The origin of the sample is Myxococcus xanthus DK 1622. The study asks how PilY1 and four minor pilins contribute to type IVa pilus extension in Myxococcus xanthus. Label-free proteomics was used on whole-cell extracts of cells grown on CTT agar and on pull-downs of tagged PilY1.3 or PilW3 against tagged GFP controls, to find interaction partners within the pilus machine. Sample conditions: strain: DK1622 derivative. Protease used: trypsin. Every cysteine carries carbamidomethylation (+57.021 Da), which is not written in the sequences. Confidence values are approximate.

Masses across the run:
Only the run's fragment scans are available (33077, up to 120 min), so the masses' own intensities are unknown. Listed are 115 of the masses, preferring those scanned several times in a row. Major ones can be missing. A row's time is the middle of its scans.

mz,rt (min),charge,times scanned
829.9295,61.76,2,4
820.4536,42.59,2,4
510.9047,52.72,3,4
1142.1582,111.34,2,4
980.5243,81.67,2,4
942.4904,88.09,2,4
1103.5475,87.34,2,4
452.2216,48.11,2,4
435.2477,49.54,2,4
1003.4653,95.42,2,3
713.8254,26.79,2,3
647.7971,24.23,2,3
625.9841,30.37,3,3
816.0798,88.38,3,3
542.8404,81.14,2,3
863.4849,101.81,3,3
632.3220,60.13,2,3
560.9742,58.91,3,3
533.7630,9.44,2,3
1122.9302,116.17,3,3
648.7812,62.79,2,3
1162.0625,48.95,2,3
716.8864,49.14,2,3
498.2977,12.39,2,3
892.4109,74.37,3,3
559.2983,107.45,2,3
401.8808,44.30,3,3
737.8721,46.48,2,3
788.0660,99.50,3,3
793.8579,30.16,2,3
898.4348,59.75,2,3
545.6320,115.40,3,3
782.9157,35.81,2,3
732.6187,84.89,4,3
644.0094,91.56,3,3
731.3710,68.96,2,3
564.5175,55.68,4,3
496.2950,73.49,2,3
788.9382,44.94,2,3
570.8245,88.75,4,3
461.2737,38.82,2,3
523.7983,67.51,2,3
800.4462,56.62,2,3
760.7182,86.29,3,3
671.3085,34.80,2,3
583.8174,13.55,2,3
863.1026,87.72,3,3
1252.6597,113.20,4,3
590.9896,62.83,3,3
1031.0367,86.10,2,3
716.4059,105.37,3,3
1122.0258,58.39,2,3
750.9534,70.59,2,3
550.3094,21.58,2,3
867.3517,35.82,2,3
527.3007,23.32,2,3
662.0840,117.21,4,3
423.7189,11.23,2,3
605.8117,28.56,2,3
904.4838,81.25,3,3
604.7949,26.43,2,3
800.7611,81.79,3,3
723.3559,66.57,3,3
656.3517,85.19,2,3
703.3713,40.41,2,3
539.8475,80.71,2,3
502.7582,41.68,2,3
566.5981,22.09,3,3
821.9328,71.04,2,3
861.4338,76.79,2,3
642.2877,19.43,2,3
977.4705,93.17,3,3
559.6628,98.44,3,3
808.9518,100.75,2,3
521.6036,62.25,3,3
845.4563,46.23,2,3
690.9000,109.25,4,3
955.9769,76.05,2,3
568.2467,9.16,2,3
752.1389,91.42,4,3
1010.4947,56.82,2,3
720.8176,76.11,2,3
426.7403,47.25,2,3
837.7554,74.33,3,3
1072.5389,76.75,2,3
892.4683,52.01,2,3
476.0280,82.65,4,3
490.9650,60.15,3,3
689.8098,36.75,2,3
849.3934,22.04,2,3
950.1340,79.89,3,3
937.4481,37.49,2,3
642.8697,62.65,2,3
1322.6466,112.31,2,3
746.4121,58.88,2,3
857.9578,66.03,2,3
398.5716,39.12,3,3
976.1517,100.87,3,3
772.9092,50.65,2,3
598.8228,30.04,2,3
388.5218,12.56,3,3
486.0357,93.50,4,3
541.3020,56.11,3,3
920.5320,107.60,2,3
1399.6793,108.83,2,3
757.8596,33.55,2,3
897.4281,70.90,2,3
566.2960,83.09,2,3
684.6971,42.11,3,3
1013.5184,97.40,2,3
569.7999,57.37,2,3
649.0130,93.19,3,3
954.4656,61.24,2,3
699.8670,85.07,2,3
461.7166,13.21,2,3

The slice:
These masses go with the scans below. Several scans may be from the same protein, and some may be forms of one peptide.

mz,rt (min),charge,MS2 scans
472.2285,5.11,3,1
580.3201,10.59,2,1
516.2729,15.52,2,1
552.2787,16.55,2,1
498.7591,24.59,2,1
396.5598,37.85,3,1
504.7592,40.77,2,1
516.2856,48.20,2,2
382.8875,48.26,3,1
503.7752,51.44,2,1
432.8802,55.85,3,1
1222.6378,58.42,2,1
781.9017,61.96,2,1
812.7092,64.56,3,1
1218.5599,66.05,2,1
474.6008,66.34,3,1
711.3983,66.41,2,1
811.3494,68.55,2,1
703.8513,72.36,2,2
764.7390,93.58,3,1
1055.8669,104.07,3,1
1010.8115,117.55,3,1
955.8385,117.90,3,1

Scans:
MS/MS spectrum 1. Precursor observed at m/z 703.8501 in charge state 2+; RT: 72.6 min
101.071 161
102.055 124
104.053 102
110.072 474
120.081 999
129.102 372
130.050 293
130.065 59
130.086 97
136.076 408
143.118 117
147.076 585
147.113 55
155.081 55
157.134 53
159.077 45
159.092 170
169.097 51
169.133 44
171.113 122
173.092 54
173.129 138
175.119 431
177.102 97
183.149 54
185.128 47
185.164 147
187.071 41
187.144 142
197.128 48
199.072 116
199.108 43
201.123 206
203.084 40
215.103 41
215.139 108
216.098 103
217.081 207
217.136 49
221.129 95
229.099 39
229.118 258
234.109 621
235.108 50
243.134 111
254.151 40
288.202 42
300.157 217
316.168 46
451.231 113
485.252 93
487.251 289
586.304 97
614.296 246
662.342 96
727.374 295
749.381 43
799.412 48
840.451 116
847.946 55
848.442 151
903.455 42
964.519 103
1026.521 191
Potential peptides:
#1 IEAHYLLEGFSQ (0.99)
From: Glu/Leu/Phe/Val dehydrogenase family protein (MXAN_4327, Q1D4C2)
Peak annotations: {"y1": 147.08, "y2": 234.11, "b2": 243.13, "b4": 451.23, "b5": 614.30, "b6": 727.37, "b7": 840.45, "b8++": 485.25, "b9": 1026.52, "y1-NH3": 130.05, "y2-H2O": 216.10, "y2-NH3": 217.08, "a2": 215.14, "int(EG-CO)": 159.08, "int(EG)": 187.07, "int(FS)": 235.11, "int(LEG)": 300.16, "immonium Q": 101.07, "immonium E": 102.06, "immonium H": 110.07, "immonium F": 120.08, "immonium Y": 136.08}

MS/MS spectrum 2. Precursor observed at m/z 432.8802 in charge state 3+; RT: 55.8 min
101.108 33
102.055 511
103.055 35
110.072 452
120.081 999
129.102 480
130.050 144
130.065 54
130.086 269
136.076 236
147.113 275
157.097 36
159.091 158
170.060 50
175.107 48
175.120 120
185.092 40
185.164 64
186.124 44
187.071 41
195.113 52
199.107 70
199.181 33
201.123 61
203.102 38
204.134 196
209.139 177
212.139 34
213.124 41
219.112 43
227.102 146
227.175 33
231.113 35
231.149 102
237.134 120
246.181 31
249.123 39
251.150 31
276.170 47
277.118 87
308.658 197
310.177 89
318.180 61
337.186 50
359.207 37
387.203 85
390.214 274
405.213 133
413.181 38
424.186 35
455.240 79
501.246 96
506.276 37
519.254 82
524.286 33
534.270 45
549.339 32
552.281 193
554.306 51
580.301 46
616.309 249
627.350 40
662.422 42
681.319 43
Potential peptides:
#1 KFEFEPEWGK (0.99)
From: Asparagine--tRNA ligase (asnS, Q1DA04)
Peak annotations: {"y1": 147.11, "y2": 204.13, "y3": 390.21, "y4": 519.25, "y5": 616.31, "y5++": 308.66, "b2": 276.17, "b3": 405.21, "b4": 552.28, "b5": 681.32, "y1-H2O": 129.10, "y1-NH3": 130.09, "y2-H2O": 186.12, "y4-H2O": 501.25, "b3-H2O": 387.20, "b4-H2O": 534.27, "a1": 101.11, "a4": 524.29, "int(EP-CO)": 199.11, "int(EP)": 227.10, "int(FE-CO)": 249.12, "int(FE)": 277.12, "int(PEW)": 413.18, "int(FEF)": 424.19, "immonium E": 102.06, "immonium F": 120.08, "immonium W": 159.09}

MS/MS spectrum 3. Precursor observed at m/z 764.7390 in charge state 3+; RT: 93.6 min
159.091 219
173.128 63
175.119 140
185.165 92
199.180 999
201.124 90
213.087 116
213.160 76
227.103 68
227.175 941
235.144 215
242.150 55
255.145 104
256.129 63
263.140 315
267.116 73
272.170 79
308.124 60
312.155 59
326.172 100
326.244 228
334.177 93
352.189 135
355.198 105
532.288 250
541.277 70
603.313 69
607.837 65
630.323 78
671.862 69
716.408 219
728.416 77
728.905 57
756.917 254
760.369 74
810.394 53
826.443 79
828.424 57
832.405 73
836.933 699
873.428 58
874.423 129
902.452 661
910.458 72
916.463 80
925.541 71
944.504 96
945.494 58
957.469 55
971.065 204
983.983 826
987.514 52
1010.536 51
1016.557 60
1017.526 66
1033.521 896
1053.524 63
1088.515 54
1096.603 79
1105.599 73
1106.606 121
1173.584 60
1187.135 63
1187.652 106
Potential peptides:
#1 LIVYMCGLQNIRDAIPYPR (0.99)
From: Asparagine--tRNA ligase (asnS, Q1DA04)
Peak annotations: {"y1": 175.12, "y2": 272.17, "y4": 532.29, "y6": 716.41, "y10++": 607.84, "y11++": 671.86, "y13++": 756.92, "y14++": 836.93, "y15++": 902.45, "y16++": 983.98, "y17++": 1033.52, "b2": 227.18, "b3": 326.24, "y2-NH3": 255.15, "y14-NH3++": 828.42, "a2": 199.18, "int(IV-CO)": 185.17, "int(IV)": 213.16, "int(VY-CO)": 235.14, "int(LQ)": 242.15, "int(VY)": 263.14}

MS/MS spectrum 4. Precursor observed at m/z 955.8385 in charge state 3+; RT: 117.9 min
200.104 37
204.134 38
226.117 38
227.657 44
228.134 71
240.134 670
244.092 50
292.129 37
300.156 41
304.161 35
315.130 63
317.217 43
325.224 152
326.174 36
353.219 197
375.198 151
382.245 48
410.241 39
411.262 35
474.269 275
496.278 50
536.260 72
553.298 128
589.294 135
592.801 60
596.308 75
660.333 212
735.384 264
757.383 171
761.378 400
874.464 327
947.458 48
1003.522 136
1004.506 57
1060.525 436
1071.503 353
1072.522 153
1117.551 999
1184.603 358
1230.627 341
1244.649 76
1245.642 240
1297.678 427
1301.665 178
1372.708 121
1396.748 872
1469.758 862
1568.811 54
Potential peptides:
#1 KDLWDVQADILVPAALGGEITADVAER (0.99)
From: Glu/Leu/Phe/Val dehydrogenase family protein (MXAN_4327, Q1D4C2)
Peak annotations: {"y2": 304.16, "y3": 375.20, "y4": 474.27, "y5": 589.29, "y6": 660.33, "y7": 761.38, "y8": 874.46, "y10": 1060.53, "y11": 1117.55, "y12": 1230.63, "y13": 1301.67, "y14": 1372.71, "y15": 1469.76, "y15++": 735.38, "y16": 1568.81, "b6": 757.38, "b9": 1071.50, "b9++": 536.26, "b10": 1184.60, "b10++": 592.80, "b11": 1297.68, "b12": 1396.75, "b2-H2O": 226.12, "int(QA)": 200.10, "int(VQ)": 228.13, "int(PAA)": 240.13, "int(GGE)": 244.09, "int(ADI)": 300.16, "int(QAD)": 315.13, "int(PAAL)": 353.22, "int(PAALG)": 410.24}

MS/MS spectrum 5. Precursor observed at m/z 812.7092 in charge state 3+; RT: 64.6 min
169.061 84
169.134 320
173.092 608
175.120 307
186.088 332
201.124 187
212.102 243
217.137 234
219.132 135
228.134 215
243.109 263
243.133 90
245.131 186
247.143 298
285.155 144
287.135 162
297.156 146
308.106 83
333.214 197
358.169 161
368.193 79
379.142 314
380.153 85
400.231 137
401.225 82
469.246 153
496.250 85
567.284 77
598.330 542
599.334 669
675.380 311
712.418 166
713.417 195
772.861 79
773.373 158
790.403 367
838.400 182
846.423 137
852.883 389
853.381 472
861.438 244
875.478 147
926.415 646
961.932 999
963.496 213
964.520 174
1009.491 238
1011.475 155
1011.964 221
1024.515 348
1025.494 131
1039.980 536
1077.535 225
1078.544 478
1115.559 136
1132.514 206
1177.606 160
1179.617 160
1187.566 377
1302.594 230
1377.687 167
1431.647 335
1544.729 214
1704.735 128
Potential peptides:
#1 ATGQGVAFCIEDYYADRGESVK (0.99)
From: Glu/Leu/Phe/Val dehydrogenase family protein (MXAN_4327, Q1D4C2)
Peak annotations: {"y3": 333.21, "y6": 675.38, "y7": 790.40, "y8": 861.44, "y9": 1024.52, "y10": 1187.57, "y11": 1302.59, "y12": 1431.65, "y13": 1544.73, "y13++": 772.86, "y14": 1704.74, "y14++": 852.88, "y15++": 926.42, "y16++": 961.93, "y17++": 1011.48, "y18++": 1039.98, "y20++": 1132.51, "b2": 173.09, "b4": 358.17, "y7-NH3": 773.37, "b3-H2O": 212.10, "b6-H2O": 496.25, "b7-H2O": 567.28, "int(GQ)": 186.09, "int(GVA)": 228.13, "int(GQG)": 243.11, "int(IE)": 243.13, "int(QGV)": 285.16, "int(TGQ)": 287.14, "int(FC)": 308.11, "int(AFC)": 379.14, "y14++ isotope": 853.38}

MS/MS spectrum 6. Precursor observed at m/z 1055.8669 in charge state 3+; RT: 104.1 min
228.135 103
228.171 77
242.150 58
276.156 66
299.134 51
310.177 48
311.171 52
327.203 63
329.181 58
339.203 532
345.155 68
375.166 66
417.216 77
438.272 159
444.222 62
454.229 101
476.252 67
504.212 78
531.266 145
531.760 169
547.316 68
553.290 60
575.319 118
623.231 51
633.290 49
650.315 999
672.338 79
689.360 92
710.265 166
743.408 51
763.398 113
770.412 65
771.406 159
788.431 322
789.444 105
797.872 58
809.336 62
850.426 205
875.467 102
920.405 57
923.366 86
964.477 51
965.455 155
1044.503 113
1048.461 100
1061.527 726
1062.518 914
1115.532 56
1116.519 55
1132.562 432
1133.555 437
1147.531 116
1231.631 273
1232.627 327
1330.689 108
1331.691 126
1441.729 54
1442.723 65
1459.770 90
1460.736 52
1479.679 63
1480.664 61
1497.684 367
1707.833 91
Potential peptides:
#1 AGISFVNVSDGSTFDPIQVVAPNSLPNYEK (0.99)
From: Asparagine--tRNA ligase (asnS, Q1DA04)
Peak annotations: {"y2": 276.16, "y5": 650.32, "y6": 763.40, "y7": 850.43, "y8": 964.48, "y9": 1061.53, "y9++": 531.27, "y10": 1132.56, "y11": 1231.63, "y12": 1330.69, "b3": 242.15, "b4": 329.18, "b5": 476.25, "b6": 575.32, "b7": 689.36, "b8": 788.43, "b9": 875.47, "b15": 1497.68, "b17": 1707.83, "y5-NH3": 633.29, "y9-NH3": 1044.50, "y10-NH3": 1115.53, "y13-NH3": 1441.73, "b4-H2O": 311.17, "b7-NH3": 672.34, "b8-H2O": 770.41, "b8-NH3": 771.41, "b15-H2O": 1479.68, "b15-NH3": 1480.66, "int(QV)": 228.14, "int(PNS)": 299.13, "int(QVV)": 327.20, "int(PIQ)": 339.20, "int(PNY)": 375.17, "int(PIQV)": 438.27, "int(DPIQ)": 454.23, "int(PNYE)": 504.21, "y10 isotope": 1133.56, "y11 isotope": 1232.63, "y12 isotope": 1331.69, "y13-NH3 isotope": 1442.72}

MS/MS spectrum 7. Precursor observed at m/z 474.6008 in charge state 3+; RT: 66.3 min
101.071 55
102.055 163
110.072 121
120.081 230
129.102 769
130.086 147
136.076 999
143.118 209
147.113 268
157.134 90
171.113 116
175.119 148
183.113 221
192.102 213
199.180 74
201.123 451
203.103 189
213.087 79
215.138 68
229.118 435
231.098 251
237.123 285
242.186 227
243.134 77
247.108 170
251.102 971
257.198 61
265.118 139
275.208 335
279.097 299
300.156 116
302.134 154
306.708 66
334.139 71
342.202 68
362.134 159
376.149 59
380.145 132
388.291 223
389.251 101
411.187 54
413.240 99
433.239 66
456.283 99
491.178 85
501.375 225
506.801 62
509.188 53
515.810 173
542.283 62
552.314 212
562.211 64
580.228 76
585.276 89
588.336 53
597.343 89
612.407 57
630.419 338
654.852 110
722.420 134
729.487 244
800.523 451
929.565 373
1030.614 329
Potential peptides:
#1 IDYTEAVEILKK (0.99)
From: Asparagine--tRNA ligase (asnS, Q1DA04)
Peak annotations: {"y1": 147.11, "y2": 275.21, "y3": 388.29, "y4": 501.38, "y5": 630.42, "y6": 729.49, "y7": 800.52, "y8": 929.57, "y9": 1030.61, "y9++": 515.81, "y10++": 597.34, "y11++": 654.85, "b2": 229.12, "y1-H2O": 129.10, "y1-NH3": 130.09, "y2-H2O": 257.20, "y5-H2O": 612.41, "y5-H2O++": 306.71, "y8-H2O++": 456.28, "y9-H2O++": 506.80, "y10-H2O++": 588.34, "a2": 201.12, "int(AV-CO)": 143.12, "int(AV)": 171.11, "int(TE-CO)": 203.10, "int(TE-H2O)": 213.09, "int(EI-CO)": 215.14, "int(TE)": 231.10, "int(YT-CO)": 237.12, "int(LK)": 242.19, "int(EI)": 243.13, "int(YT-H2O)": 247.11, "int(DY-CO)": 251.10, "int(YT)": 265.12, "int(DY)": 279.10, "int(EAV)": 300.16, "int(TEA)": 302.13, "int(VEI)": 342.20, "int(DYT-H2O)": 362.13, "int(DYT)": 380.15, "int(AVEI)": 413.24, "int(DYTE)": 509.19, "immonium E": 102.06, "immonium Y": 136.08}

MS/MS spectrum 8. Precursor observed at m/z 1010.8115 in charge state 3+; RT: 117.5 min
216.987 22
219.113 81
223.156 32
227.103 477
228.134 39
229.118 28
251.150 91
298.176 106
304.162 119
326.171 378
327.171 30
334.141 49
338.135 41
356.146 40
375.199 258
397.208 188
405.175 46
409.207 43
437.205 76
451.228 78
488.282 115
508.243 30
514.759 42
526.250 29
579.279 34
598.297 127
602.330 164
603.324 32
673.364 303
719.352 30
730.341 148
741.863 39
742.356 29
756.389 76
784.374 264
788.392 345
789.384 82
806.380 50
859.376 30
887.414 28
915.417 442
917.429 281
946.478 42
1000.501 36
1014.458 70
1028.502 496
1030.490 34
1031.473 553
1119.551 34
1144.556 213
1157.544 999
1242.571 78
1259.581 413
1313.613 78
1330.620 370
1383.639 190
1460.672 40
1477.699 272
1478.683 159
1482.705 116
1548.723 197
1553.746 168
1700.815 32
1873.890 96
Potential peptides:
#1 HLAEFWMIEPEVAFADLNEDANLAER (0.99)
From: Asparagine--tRNA ligase (asnS, Q1DA04)
Peak annotations: {"y2": 304.16, "y3": 375.20, "y4": 488.28, "y5": 602.33, "y6": 673.36, "y7": 788.39, "y8": 917.43, "y9": 1031.47, "y10": 1144.56, "y11": 1259.58, "y12": 1330.62, "y13": 1477.70, "y14": 1548.72, "y17": 1873.89, "b2": 251.15, "b4": 451.23, "b5": 598.30, "b6": 784.37, "b7": 915.42, "b8": 1028.50, "b8++": 514.76, "b9": 1157.54, "b9++": 579.28, "b11": 1383.64, "b12": 1482.71, "b12++": 741.86, "b13": 1553.75, "b14": 1700.82, "y9-NH3": 1014.46, "y11-NH3": 1242.57, "y13-NH3": 1460.67, "y13-H2O++": 730.34, "a2": 223.16, "a8": 1000.50, "int(AF)": 219.11, "int(EP)": 227.10, "int(LN)": 228.13, "int(EV)": 229.12, "int(PEV)": 326.17, "int(FAD)": 334.14, "int(EPE-H2O)": 338.14, "int(EPE)": 356.15, "int(PEVA)": 397.21, "int(AFAD)": 405.18}

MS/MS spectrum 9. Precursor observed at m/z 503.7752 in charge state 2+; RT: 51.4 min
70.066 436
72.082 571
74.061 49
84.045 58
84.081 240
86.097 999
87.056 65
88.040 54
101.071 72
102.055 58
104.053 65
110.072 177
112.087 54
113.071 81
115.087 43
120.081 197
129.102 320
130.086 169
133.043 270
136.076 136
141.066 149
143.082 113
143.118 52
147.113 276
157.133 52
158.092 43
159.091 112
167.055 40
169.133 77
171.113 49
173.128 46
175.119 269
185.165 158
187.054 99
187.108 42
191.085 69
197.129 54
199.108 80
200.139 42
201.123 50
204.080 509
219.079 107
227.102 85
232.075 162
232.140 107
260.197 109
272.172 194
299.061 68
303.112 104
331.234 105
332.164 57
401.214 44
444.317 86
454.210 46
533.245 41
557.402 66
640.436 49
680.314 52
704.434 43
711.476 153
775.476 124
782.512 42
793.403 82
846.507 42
Potential peptides:
#1 CAAM(+15.99)ILALK (0.99)
From: Glu/Leu/Phe/Val dehydrogenase family protein (MXAN_4327, Q1D4C2)
Peak annotations: {"y1": 147.11, "y2": 260.20, "y3": 331.23, "y4": 444.32, "y5": 557.40, "y6": 704.43, "y7": 775.48, "y8": 846.51, "b2": 232.08, "b3": 303.11, "y1-H2O": 129.10, "y1-NH3": 130.09, "y6-CH4SO": 640.44, "y7-CH4SO": 711.48, "y8-CH4SO": 782.51, "a1": 133.04, "a2": 204.08, "int(AM(+15.99)I)": 332.16, "immonium K-NH3": 84.08, "immonium L/I": 86.10, "immonium M": 104.05}

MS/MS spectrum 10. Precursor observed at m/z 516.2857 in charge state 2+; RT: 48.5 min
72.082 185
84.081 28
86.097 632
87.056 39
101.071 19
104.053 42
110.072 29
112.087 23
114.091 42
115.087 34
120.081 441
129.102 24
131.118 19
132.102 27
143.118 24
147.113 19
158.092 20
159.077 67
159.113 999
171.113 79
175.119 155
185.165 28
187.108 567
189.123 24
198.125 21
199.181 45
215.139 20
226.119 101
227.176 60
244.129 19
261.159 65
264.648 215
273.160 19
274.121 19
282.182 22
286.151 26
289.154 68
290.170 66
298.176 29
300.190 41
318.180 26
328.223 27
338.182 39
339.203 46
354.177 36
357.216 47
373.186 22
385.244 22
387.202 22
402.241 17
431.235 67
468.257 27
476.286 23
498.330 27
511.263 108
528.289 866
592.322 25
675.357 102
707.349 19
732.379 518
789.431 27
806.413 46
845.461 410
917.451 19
Potential peptides:
#1 SVLGFPGAQR (0.99)
From: Glu/Leu/Phe/Val dehydrogenase family protein (MXAN_4327, Q1D4C2)
Peak annotations: {"y1": 175.12, "y4": 431.24, "y5": 528.29, "y5++": 264.65, "y6": 675.36, "y6++": 338.18, "y7": 732.38, "y8": 845.46, "b2": 187.11, "b3": 300.19, "b4": 357.22, "y1-NH3": 158.09, "y2-NH3": 286.15, "y5-NH3": 511.26, "b3-H2O": 282.18, "b4-H2O": 339.20, "a2": 159.11, "int(LG-CO)": 143.12, "int(LG)": 171.11, "int(PGA)": 226.12, "int(LGF)": 318.18, "int(PGAQ)": 354.18, "int(FPGA)": 373.19, "immonium V": 72.08, "immonium L/I": 86.10, "immonium Q": 101.07, "immonium R-NH3": 112.09, "immonium F": 120.08}

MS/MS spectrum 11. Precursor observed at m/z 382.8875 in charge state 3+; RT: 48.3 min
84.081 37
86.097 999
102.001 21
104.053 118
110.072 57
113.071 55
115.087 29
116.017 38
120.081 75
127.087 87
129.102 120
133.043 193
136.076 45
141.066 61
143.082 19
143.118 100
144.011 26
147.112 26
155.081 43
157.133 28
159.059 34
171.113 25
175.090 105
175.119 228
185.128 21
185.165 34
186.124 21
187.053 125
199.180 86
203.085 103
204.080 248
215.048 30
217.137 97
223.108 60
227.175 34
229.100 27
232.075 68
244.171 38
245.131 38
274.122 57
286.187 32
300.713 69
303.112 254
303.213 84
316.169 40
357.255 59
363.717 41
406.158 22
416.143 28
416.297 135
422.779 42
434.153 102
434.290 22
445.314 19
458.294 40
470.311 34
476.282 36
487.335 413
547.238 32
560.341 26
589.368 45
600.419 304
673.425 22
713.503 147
Potential peptides:
#1 CAAMILALKR (0.99)
From: Glu/Leu/Phe/Val dehydrogenase family protein (MXAN_4327, Q1D4C2)
Peak annotations: {"y1": 175.12, "y2": 303.21, "y3": 416.30, "y4": 487.34, "y4++": 244.17, "y5": 600.42, "y5++": 300.71, "y6": 713.50, "y6++": 357.26, "y7++": 422.78, "y8++": 458.29, "b2": 232.08, "b3": 303.11, "b4": 434.15, "b5": 547.24, "y2-NH3": 286.19, "y4-NH3": 470.31, "b4-H2O": 416.14, "a1": 133.04, "a2": 204.08, "a4": 406.16, "int(AA-CO)": 115.09, "int(AA)": 143.08, "int(LA-CO)": 157.13, "int(AM-CO)": 175.09, "int(LA)": 185.13, "int(IL-CO)": 199.18, "int(AM)": 203.09, "int(MI-CO)": 217.14, "int(IL)": 227.18, "int(MI)": 245.13, "int(AAM)": 274.12, "int(AMI)": 316.17, "immonium K-NH3": 84.08, "immonium L/I": 86.10, "immonium M": 104.05}

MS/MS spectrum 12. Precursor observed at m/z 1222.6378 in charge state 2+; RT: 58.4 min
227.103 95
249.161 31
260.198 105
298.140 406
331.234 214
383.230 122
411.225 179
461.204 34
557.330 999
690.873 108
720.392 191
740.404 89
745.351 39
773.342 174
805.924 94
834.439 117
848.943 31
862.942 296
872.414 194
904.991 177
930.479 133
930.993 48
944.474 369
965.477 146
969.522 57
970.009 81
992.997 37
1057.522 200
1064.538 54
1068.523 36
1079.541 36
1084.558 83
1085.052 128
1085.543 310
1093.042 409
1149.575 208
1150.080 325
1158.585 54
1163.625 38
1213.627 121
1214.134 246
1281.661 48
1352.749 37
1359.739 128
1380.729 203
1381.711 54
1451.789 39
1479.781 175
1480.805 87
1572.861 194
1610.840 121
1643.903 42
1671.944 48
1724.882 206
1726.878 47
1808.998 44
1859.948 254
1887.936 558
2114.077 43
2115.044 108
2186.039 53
Potential peptides:
#1 YLTEEHVGRPVVVMNYPEAIK (0.99)
From: Asparagine--tRNA ligase (asnS, Q1DA04)
Peak annotations: {"y2": 260.20, "y3": 331.23, "y5": 557.33, "y6": 720.39, "y7": 834.44, "y8": 965.48, "y9": 1064.54, "y10": 1163.63, "y12": 1359.74, "y14": 1572.86, "y15": 1671.94, "y16": 1809.00, "y16++": 904.99, "y17++": 969.52, "y19++": 1084.56, "b6": 773.34, "b7": 872.41, "b9": 1085.54, "b11": 1281.66, "b12": 1380.73, "b12++": 690.87, "b13": 1479.78, "b13++": 740.40, "b14": 1610.84, "b14++": 805.92, "b15": 1724.88, "b15++": 862.94, "b16": 1887.94, "b16++": 944.47, "b17++": 993.00, "b18++": 1057.52, "b19++": 1093.04, "b20++": 1149.58, "b9-NH3": 1068.52, "a2": 249.16, "a6": 745.35, "a16": 1859.95, "precursor-H2O++": 1213.63, "precursor-NH3++": 1214.13, "int(PE)": 227.10, "int(PEA)": 298.14, "int(PEAI)": 411.23, "int(YPEA)": 461.20, "y19++ isotope": 1085.05, "b20++ isotope": 1150.08}

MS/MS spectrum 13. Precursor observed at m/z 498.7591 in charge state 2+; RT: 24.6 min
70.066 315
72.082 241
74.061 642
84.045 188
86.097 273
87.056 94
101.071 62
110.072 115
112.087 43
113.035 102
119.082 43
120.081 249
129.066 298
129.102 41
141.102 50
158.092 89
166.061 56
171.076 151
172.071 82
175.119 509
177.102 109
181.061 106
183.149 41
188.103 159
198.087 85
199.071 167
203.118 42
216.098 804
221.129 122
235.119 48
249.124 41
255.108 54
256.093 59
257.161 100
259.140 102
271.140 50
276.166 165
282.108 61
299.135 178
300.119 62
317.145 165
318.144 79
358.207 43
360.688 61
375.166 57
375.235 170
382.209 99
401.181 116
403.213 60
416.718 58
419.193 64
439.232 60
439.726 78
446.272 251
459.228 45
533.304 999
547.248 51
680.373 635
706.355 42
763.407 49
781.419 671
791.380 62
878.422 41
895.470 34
Potential peptides:
#1 TNTFSAVTR (0.99)
From: Asparagine--tRNA ligase (asnS, Q1DA04)
Peak annotations: {"y1": 175.12, "y2": 276.17, "y3": 375.24, "y4": 446.27, "y5": 533.30, "y6": 680.37, "y7": 781.42, "y8": 895.47, "b2": 216.10, "b3": 317.15, "y1-NH3": 158.09, "y2-NH3": 259.14, "y3-NH3": 358.21, "y7-H2O": 763.41, "y7-H2O++": 382.21, "y8-H2O++": 439.23, "y8-NH3++": 439.73, "b2-H2O": 198.09, "b2-NH3": 199.07, "b3-H2O": 299.14, "b3-NH3": 300.12, "a1": 74.06, "a2": 188.10, "int(TF-CO)": 221.13, "int(TF)": 249.12, "immonium V": 72.08, "immonium N": 87.06, "immonium R-NH3": 112.09, "immonium F": 120.08}

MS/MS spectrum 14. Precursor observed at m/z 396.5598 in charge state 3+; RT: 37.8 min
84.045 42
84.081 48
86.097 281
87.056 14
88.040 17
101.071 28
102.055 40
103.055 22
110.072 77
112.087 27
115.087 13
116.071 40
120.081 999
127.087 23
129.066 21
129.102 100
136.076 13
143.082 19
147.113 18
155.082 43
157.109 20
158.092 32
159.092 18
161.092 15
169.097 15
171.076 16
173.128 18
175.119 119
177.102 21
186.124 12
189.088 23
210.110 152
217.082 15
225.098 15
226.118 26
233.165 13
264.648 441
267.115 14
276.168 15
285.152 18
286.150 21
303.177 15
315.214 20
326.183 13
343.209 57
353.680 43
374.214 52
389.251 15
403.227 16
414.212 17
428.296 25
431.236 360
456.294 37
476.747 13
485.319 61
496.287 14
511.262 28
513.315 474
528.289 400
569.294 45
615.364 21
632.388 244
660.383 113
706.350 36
Compared with scan 10, this peptide measures about 156.10 Da heavier. The peaks in common include that scan's y1, y4, y5 and y5++. Shifted by that mass: scan 10's b2 to 343.21 (b3 here), b3 to 456.29 (b4 here), b4 to 513.32 (b5 here).
Potential peptides:
#1 RSVLGFPGAQR (0.99)
From: Glu/Leu/Phe/Val dehydrogenase family protein (MXAN_4327, Q1D4C2)
Peak annotations: {"y1": 175.12, "y2": 303.18, "y3": 374.21, "y4": 431.24, "y5": 528.29, "y5++": 264.65, "b3": 343.21, "b4": 456.29, "b5": 513.32, "b6": 660.38, "y1-H2O": 157.11, "y1-NH3": 158.09, "y2-NH3": 286.15, "y4-NH3": 414.21, "y5-NH3": 511.26, "b3-NH3": 326.18, "b5-NH3": 496.29, "a3": 315.21, "a4": 428.30, "a5": 485.32, "a6": 632.39, "int(PG-CO)": 127.09, "int(GA)": 129.07, "int(PG)": 155.08, "int(PGA)": 226.12, "immonium Q-NH3": 84.05, "immonium L/I": 86.10, "immonium Q": 101.07, "immonium R-NH3": 112.09, "immonium F": 120.08}

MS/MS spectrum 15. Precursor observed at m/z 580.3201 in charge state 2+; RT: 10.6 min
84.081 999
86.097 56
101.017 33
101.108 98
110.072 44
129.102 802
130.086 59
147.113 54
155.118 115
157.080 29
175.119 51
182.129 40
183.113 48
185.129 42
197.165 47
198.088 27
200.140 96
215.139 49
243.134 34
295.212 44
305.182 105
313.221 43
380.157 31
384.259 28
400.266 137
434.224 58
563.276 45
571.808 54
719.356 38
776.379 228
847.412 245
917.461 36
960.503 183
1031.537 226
Potential peptides:
#1 KALAGGVEEGTK (0.99)
From: Asparagine--tRNA ligase (asnS, Q1DA04)
Peak annotations: {"y1": 147.11, "y3": 305.18, "y4": 434.22, "y7": 719.36, "y8": 776.38, "y9": 847.41, "y10": 960.50, "y11": 1031.54, "b2": 200.14, "b3": 313.22, "b4": 384.26, "y1-H2O": 129.10, "y1-NH3": 130.09, "b2-H2O": 182.13, "b2-NH3": 183.11, "b3-H2O": 295.21, "a1": 101.11, "precursor-NH3++": 571.81, "int(AL)": 185.13, "immonium K-NH3": 84.08, "immonium L/I": 86.10}

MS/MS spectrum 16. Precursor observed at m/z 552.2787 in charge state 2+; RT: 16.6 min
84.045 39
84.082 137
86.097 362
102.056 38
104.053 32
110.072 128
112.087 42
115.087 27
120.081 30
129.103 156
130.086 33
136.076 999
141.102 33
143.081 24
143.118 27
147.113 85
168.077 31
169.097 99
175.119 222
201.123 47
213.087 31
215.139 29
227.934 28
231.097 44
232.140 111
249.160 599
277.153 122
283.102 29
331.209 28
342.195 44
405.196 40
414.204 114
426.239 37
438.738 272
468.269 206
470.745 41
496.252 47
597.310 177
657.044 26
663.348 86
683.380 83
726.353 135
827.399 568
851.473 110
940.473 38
Relative to scan 12, the neutral mass is about 1340.72 Da lighter. Moved by the same mass, divided by the ion's charge: scan 12's y14 to 232.14 (y2 here), y16 to 468.27 (y4 here), y19++ to 414.20 (y7++ here).
Potential peptides:
#1 YLTEEHVGR (0.99)
From: Asparagine--tRNA ligase (asnS, Q1DA04)
Peak annotations: {"y1": 175.12, "y2": 232.14, "y3": 331.21, "y4": 468.27, "y5": 597.31, "y6": 726.35, "y7": 827.40, "y7++": 414.20, "y8++": 470.75, "b2": 277.15, "y7-H2O++": 405.20, "a2": 249.16, "int(TE-H2O)": 213.09, "int(LT)": 215.14, "int(TE)": 231.10, "immonium E-H2O": 84.05, "immonium L/I": 86.10, "immonium E": 102.06, "immonium H": 110.07, "immonium R-NH3": 112.09, "immonium Y": 136.08}

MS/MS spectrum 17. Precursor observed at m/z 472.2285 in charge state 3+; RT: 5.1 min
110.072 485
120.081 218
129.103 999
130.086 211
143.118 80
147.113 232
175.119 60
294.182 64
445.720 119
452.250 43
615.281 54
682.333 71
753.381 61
Potential peptides:
#1 GKDSHHATEASFK (0.99)
From: Imidazoleglycerol-phosphate dehydratase (hisB, Q1D4M3)
Peak annotations: {"y1": 147.11, "y2": 294.18, "y4": 452.25, "y6": 682.33, "y7": 753.38, "y8++": 445.72, "y11++": 615.28, "y1-H2O": 129.10, "y1-NH3": 130.09, "immonium H": 110.07, "immonium F": 120.08}

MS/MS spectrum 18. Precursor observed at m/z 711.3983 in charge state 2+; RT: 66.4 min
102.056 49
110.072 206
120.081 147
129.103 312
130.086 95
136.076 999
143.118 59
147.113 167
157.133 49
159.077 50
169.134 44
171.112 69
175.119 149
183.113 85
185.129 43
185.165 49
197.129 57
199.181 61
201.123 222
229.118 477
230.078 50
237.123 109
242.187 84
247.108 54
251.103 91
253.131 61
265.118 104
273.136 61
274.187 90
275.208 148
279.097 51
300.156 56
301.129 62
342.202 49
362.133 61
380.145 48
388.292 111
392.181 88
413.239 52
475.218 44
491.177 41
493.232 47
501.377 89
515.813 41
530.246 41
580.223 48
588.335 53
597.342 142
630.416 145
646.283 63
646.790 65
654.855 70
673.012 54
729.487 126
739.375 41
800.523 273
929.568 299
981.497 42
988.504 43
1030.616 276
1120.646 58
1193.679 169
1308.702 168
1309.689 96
Same neutral mass as scan 7, in a different charge state and at about the same time. The peaks in common include that scan's y5, y6, y7, y8, y9, y9++, y10++ and y11++.
Potential peptides:
#1 IDYTEAVEILKK (0.99)
From: Asparagine--tRNA ligase (asnS, Q1DA04)
Peak annotations: {"y1": 147.11, "y2": 275.21, "y3": 388.29, "y4": 501.38, "y5": 630.42, "y6": 729.49, "y7": 800.52, "y8": 929.57, "y9": 1030.62, "y9++": 515.81, "y10": 1193.68, "y10++": 597.34, "y11": 1308.70, "y11++": 654.86, "b2": 229.12, "b3": 392.18, "b4": 493.23, "y1-H2O": 129.10, "y1-NH3": 130.09, "y10-H2O++": 588.34, "b4-H2O": 475.22, "a2": 201.12, "int(AV-CO)": 143.12, "int(AV)": 171.11, "int(YT-CO)": 237.12, "int(LK)": 242.19, "int(YT-H2O)": 247.11, "int(DY-CO)": 251.10, "int(YT)": 265.12, "int(DY)": 279.10, "int(EAV)": 300.16, "int(VEI)": 342.20, "int(DYT-H2O)": 362.13, "int(DYT)": 380.15, "int(AVEI)": 413.24, "immonium E": 102.06, "immonium Y": 136.08}

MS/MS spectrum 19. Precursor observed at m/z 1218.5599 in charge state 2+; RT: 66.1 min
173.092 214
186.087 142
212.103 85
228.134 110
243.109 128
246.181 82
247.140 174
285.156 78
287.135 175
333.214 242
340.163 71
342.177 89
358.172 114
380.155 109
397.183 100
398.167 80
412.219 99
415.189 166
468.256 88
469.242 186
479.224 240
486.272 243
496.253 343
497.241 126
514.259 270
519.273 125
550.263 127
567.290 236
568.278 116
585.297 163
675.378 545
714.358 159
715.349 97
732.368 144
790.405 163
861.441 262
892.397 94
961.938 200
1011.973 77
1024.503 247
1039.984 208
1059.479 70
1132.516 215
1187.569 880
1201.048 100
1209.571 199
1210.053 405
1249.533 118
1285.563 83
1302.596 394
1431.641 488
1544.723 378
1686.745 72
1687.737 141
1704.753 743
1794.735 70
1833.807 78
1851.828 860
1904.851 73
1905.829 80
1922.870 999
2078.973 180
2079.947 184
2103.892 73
The same neutral mass as scan 5, at another charge. Shared peaks include scan 5's y10, y11, y12, y13, y14, y16++, y18++ and y20++.
Potential peptides:
#1 ATGQGVAFCIEDYYADRGESVK (0.99)
From: Glu/Leu/Phe/Val dehydrogenase family protein (MXAN_4327, Q1D4C2)
Peak annotations: {"y2": 246.18, "y3": 333.21, "y5": 519.27, "y6": 675.38, "y7": 790.41, "y8": 861.44, "y9": 1024.50, "y10": 1187.57, "y11": 1302.60, "y12": 1431.64, "y13": 1544.72, "y14": 1704.75, "y15": 1851.83, "y16": 1922.87, "y16++": 961.94, "y18": 2078.97, "y18++": 1039.98, "y20++": 1132.52, "b2": 173.09, "b4": 358.17, "b5": 415.19, "b6": 514.26, "b7": 585.30, "b8": 732.37, "b9": 892.40, "b19": 2103.89, "y11-NH3": 1285.56, "y14-H2O": 1686.75, "y14-NH3": 1687.74, "y15-H2O": 1833.81, "y16-H2O": 1904.85, "y16-NH3": 1905.83, "b3-H2O": 212.10, "b4-H2O": 340.16, "b5-H2O": 397.18, "b5-NH3": 398.17, "b6-H2O": 496.25, "b6-NH3": 497.24, "b7-H2O": 567.29, "b7-NH3": 568.28, "b8-H2O": 714.36, "b8-NH3": 715.35, "precursor-H2O++": 1209.57, "precursor-NH3++": 1210.05, "int(GQ)": 186.09, "int(GVA)": 228.13, "int(GQG)": 243.11, "int(QGV)": 285.16, "int(TGQ)": 287.14, "int(GQGV)": 342.18}

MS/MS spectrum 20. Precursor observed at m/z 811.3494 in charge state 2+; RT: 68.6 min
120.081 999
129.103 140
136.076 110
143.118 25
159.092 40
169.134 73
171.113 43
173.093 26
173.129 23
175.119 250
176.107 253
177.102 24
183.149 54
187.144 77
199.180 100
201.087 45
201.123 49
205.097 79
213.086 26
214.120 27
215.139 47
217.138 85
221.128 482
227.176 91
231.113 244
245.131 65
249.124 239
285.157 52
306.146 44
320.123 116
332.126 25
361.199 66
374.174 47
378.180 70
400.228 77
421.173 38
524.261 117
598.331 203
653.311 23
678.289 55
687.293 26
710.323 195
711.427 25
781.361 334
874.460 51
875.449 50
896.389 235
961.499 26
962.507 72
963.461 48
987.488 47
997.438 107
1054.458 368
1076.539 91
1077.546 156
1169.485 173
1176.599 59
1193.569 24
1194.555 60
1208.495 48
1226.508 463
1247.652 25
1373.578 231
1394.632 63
Potential peptides:
#1 FTFGDGTDAGEYWR (0.99)
From: Uncharacterized protein (MXAN_5162, Q1D208)
Peak annotations: {"y1": 175.12, "y2": 361.20, "y3": 524.26, "y4": 653.31, "y5": 710.32, "y6": 781.36, "y7": 896.39, "y8": 997.44, "y9": 1054.46, "y10": 1169.49, "y11": 1226.51, "y12": 1373.58, "y12++": 687.29, "b2": 249.12, "y11-H2O": 1208.50, "y12-H2O++": 678.29, "b2-H2O": 231.11, "b3-H2O": 378.18, "a2": 221.13, "int(FG-CO)": 177.10, "int(FG)": 205.10, "int(TFG)": 306.15, "int(FGD)": 320.12, "int(TFGD)": 421.17, "immonium F": 120.08, "immonium Y": 136.08, "immonium W": 159.09}

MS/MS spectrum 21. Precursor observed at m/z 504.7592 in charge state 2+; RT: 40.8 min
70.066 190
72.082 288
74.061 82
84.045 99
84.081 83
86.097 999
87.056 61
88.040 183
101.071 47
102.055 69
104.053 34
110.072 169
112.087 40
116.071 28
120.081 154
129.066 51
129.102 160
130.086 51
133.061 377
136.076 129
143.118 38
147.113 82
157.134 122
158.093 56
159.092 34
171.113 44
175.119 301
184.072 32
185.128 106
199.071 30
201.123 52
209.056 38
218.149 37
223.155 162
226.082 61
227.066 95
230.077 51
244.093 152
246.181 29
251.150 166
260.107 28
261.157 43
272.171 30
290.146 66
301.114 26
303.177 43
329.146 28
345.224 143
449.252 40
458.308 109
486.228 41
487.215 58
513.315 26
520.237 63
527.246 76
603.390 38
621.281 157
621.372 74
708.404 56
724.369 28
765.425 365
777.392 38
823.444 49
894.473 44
Potential peptides:
#1 DQGSYLGLR (0.99)
From: Uncharacterized protein (MXAN_5162, Q1D208)
Peak annotations: {"y1": 175.12, "y3": 345.22, "y4": 458.31, "y5": 621.37, "y6": 708.40, "y7": 765.43, "b2": 244.09, "b3": 301.11, "y1-NH3": 158.09, "b2-H2O": 226.08, "b2-NH3": 227.07, "a1": 88.04, "int(LG-CO)": 143.12, "int(LG)": 171.11, "immonium Q-NH3": 84.05, "immonium L/I": 86.10, "immonium Q": 101.07, "immonium R-NH3": 112.09, "immonium Y": 136.08}

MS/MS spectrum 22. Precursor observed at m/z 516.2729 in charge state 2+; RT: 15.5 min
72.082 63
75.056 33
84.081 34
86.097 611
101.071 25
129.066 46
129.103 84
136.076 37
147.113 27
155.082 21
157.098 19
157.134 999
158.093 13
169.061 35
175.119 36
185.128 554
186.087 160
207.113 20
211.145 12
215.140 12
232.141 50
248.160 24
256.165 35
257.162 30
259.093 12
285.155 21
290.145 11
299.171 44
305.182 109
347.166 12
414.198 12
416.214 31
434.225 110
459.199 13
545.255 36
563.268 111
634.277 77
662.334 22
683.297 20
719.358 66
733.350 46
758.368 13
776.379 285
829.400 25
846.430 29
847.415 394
Relative to scan 15, this peptide measures about 128.09 Da lighter. Recurring here: scan 15's y1, y3, y4, y7, y8 and y9. Moved by the same mass: scan 15's b3 to 185.13 (b2 here), b4 to 256.17 (b3 here).
Potential peptides:
#1 ALAGGVEEGTK (0.99)
From: Asparagine--tRNA ligase (asnS, Q1DA04)
Peak annotations: {"y1": 147.11, "y2": 248.16, "y3": 305.18, "y4": 434.23, "y5": 563.27, "y6": 662.33, "y7": 719.36, "y8": 776.38, "y9": 847.42, "b2": 185.13, "b3": 256.17, "y1-H2O": 129.10, "y4-H2O": 416.21, "y5-H2O": 545.26, "y8-H2O": 758.37, "y9-H2O": 829.40, "a2": 157.13, "int(AG-CO)": 101.07, "int(AG)": 129.07, "int(GV)": 157.10, "int(AGG)": 186.09, "int(EE)": 259.09, "int(AGGV)": 285.16, "int(LAGG)": 299.17, "immonium V": 72.08, "immonium K-NH3": 84.08, "immonium L/I": 86.10}

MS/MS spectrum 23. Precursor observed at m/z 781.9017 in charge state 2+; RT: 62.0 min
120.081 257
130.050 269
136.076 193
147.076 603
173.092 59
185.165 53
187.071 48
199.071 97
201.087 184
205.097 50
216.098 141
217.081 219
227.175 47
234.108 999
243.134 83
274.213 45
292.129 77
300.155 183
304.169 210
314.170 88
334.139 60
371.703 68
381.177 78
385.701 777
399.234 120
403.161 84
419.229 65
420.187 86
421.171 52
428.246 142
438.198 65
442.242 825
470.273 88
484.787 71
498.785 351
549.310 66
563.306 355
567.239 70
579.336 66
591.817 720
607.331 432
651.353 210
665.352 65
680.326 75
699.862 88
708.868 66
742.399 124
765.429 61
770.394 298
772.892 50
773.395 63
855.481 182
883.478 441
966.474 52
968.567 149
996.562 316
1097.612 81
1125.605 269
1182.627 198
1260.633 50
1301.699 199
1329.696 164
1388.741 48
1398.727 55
Compared with scan 1, this peptide measures about 156.10 Da heavier. Recurring here: that scan's y1 and y2. Moved by the same mass: that scan's b2 to 399.23 (b3 here), b4 to 607.33 (b5 here), b5 to 770.39 (b6 here), b6 to 883.48 (b7 here), b7 to 996.56 (b8 here).
Potential peptides:
#1 RIEAHYLLEGFSQ (0.99)
From: Glu/Leu/Phe/Val dehydrogenase family protein (MXAN_4327, Q1D4C2)
Peak annotations: {"y1": 147.08, "y2": 234.11, "y3": 381.18, "y4": 438.20, "y5": 567.24, "y6": 680.33, "b3": 399.23, "b4": 470.27, "b5": 607.33, "b6": 770.39, "b6++": 385.70, "b7": 883.48, "b7++": 442.24, "b8": 996.56, "b8++": 498.79, "b9": 1125.61, "b9++": 563.31, "b10": 1182.63, "b10++": 591.82, "b11": 1329.70, "b11++": 665.35, "b12++": 708.87, "y1-NH3": 130.05, "y2-H2O": 216.10, "y2-NH3": 217.08, "y4-H2O": 420.19, "y4-NH3": 421.17, "b12-H2O": 1398.73, "b12-H2O++": 699.86, "a5": 579.34, "a6": 742.40, "a7": 855.48, "a8": 968.57, "a9": 1097.61, "a11": 1301.70, "precursor-H2O++": 772.89, "precursor-NH3++": 773.40, "int(EA-CO)": 173.09, "int(EG)": 187.07, "int(EA)": 201.09, "int(GF)": 205.10, "int(LL)": 227.18, "int(IE)": 243.13, "int(GFS)": 292.13, "int(LEG)": 300.16, "int(IEA)": 314.17, "int(EGF)": 334.14, "immonium F": 120.08, "immonium Y": 136.08}

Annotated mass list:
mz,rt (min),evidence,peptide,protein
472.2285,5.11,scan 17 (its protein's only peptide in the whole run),GKDSHHATEASFK,hisB (rests on one peptide)
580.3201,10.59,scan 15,KALAGGVEEGTK,asnS
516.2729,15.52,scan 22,ALAGGVEEGTK,asnS
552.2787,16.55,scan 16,YLTEEHVGR,asnS
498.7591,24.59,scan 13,TNTFSAVTR,asnS
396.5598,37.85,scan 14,RSVLGFPGAQR,Glu/Leu/Phe/Val dehydrogenase family protein (Q1D4C2)
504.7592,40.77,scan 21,DQGSYLGLR,Uncharacterized protein (Q1D208)
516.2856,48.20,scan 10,SVLGFPGAQR,Glu/Leu/Phe/Val dehydrogenase family protein (Q1D4C2)
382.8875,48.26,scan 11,CAAMILALKR,Glu/Leu/Phe/Val dehydrogenase family protein (Q1D4C2)
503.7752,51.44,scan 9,CAAM(+15.99)ILALK,Glu/Leu/Phe/Val dehydrogenase family protein (Q1D4C2)
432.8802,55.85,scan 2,KFEFEPEWGK,asnS
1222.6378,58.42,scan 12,YLTEEHVGRPVVVMNYPEAIK,asnS
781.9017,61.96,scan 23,RIEAHYLLEGFSQ,Glu/Leu/Phe/Val dehydrogenase family protein (Q1D4C2)
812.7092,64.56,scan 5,ATGQGVAFCIEDYYADRGESVK,Glu/Leu/Phe/Val dehydrogenase family protein (Q1D4C2)
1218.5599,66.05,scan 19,ATGQGVAFCIEDYYADRGESVK,Glu/Leu/Phe/Val dehydrogenase family protein (Q1D4C2)
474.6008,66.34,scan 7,IDYTEAVEILKK,asnS
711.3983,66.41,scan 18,IDYTEAVEILKK,asnS
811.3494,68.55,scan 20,FTFGDGTDAGEYWR,Uncharacterized protein (Q1D208)
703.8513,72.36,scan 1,IEAHYLLEGFSQ,Glu/Leu/Phe/Val dehydrogenase family protein (Q1D4C2)
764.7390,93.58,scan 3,LIVYMCGLQNIRDAIPYPR,asnS
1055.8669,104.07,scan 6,AGISFVNVSDGSTFDPIQVVAPNSLPNYEK,asnS
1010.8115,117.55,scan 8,HLAEFWMIEPEVAFADLNEDANLAER,asnS
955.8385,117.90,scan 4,KDLWDVQADILVPAALGGEITADVAER,Glu/Leu/Phe/Val dehydrogenase family protein (Q1D4C2)

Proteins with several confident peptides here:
- Scans 1, 4, 5, 9, 10, 11, 14, 19 and 23: 8 peptides of Glu/Leu/Phe/Val dehydrogenase family protein (MXAN_4327, Q1D4C2). These scans cover residues 262-283, 343-353, 357-383 and 488-509 of its 509 residues.
- Scans 2, 3, 6, 7, 8, 12, 13, 15, 16, 18 and 22: 10 peptides of Asparagine--tRNA ligase (asnS, Q1DA04). These scans cover residues 8-19, 34-63, 131-139, 243-268, 311-322, 326-335, 344-364 and 441-459 of its 466 residues.
- Scans 20 and 21: 2 peptides of Uncharacterized protein (MXAN_5162, Q1D208). These scans cover residues 185-198 and 259-267 of its 283 residues.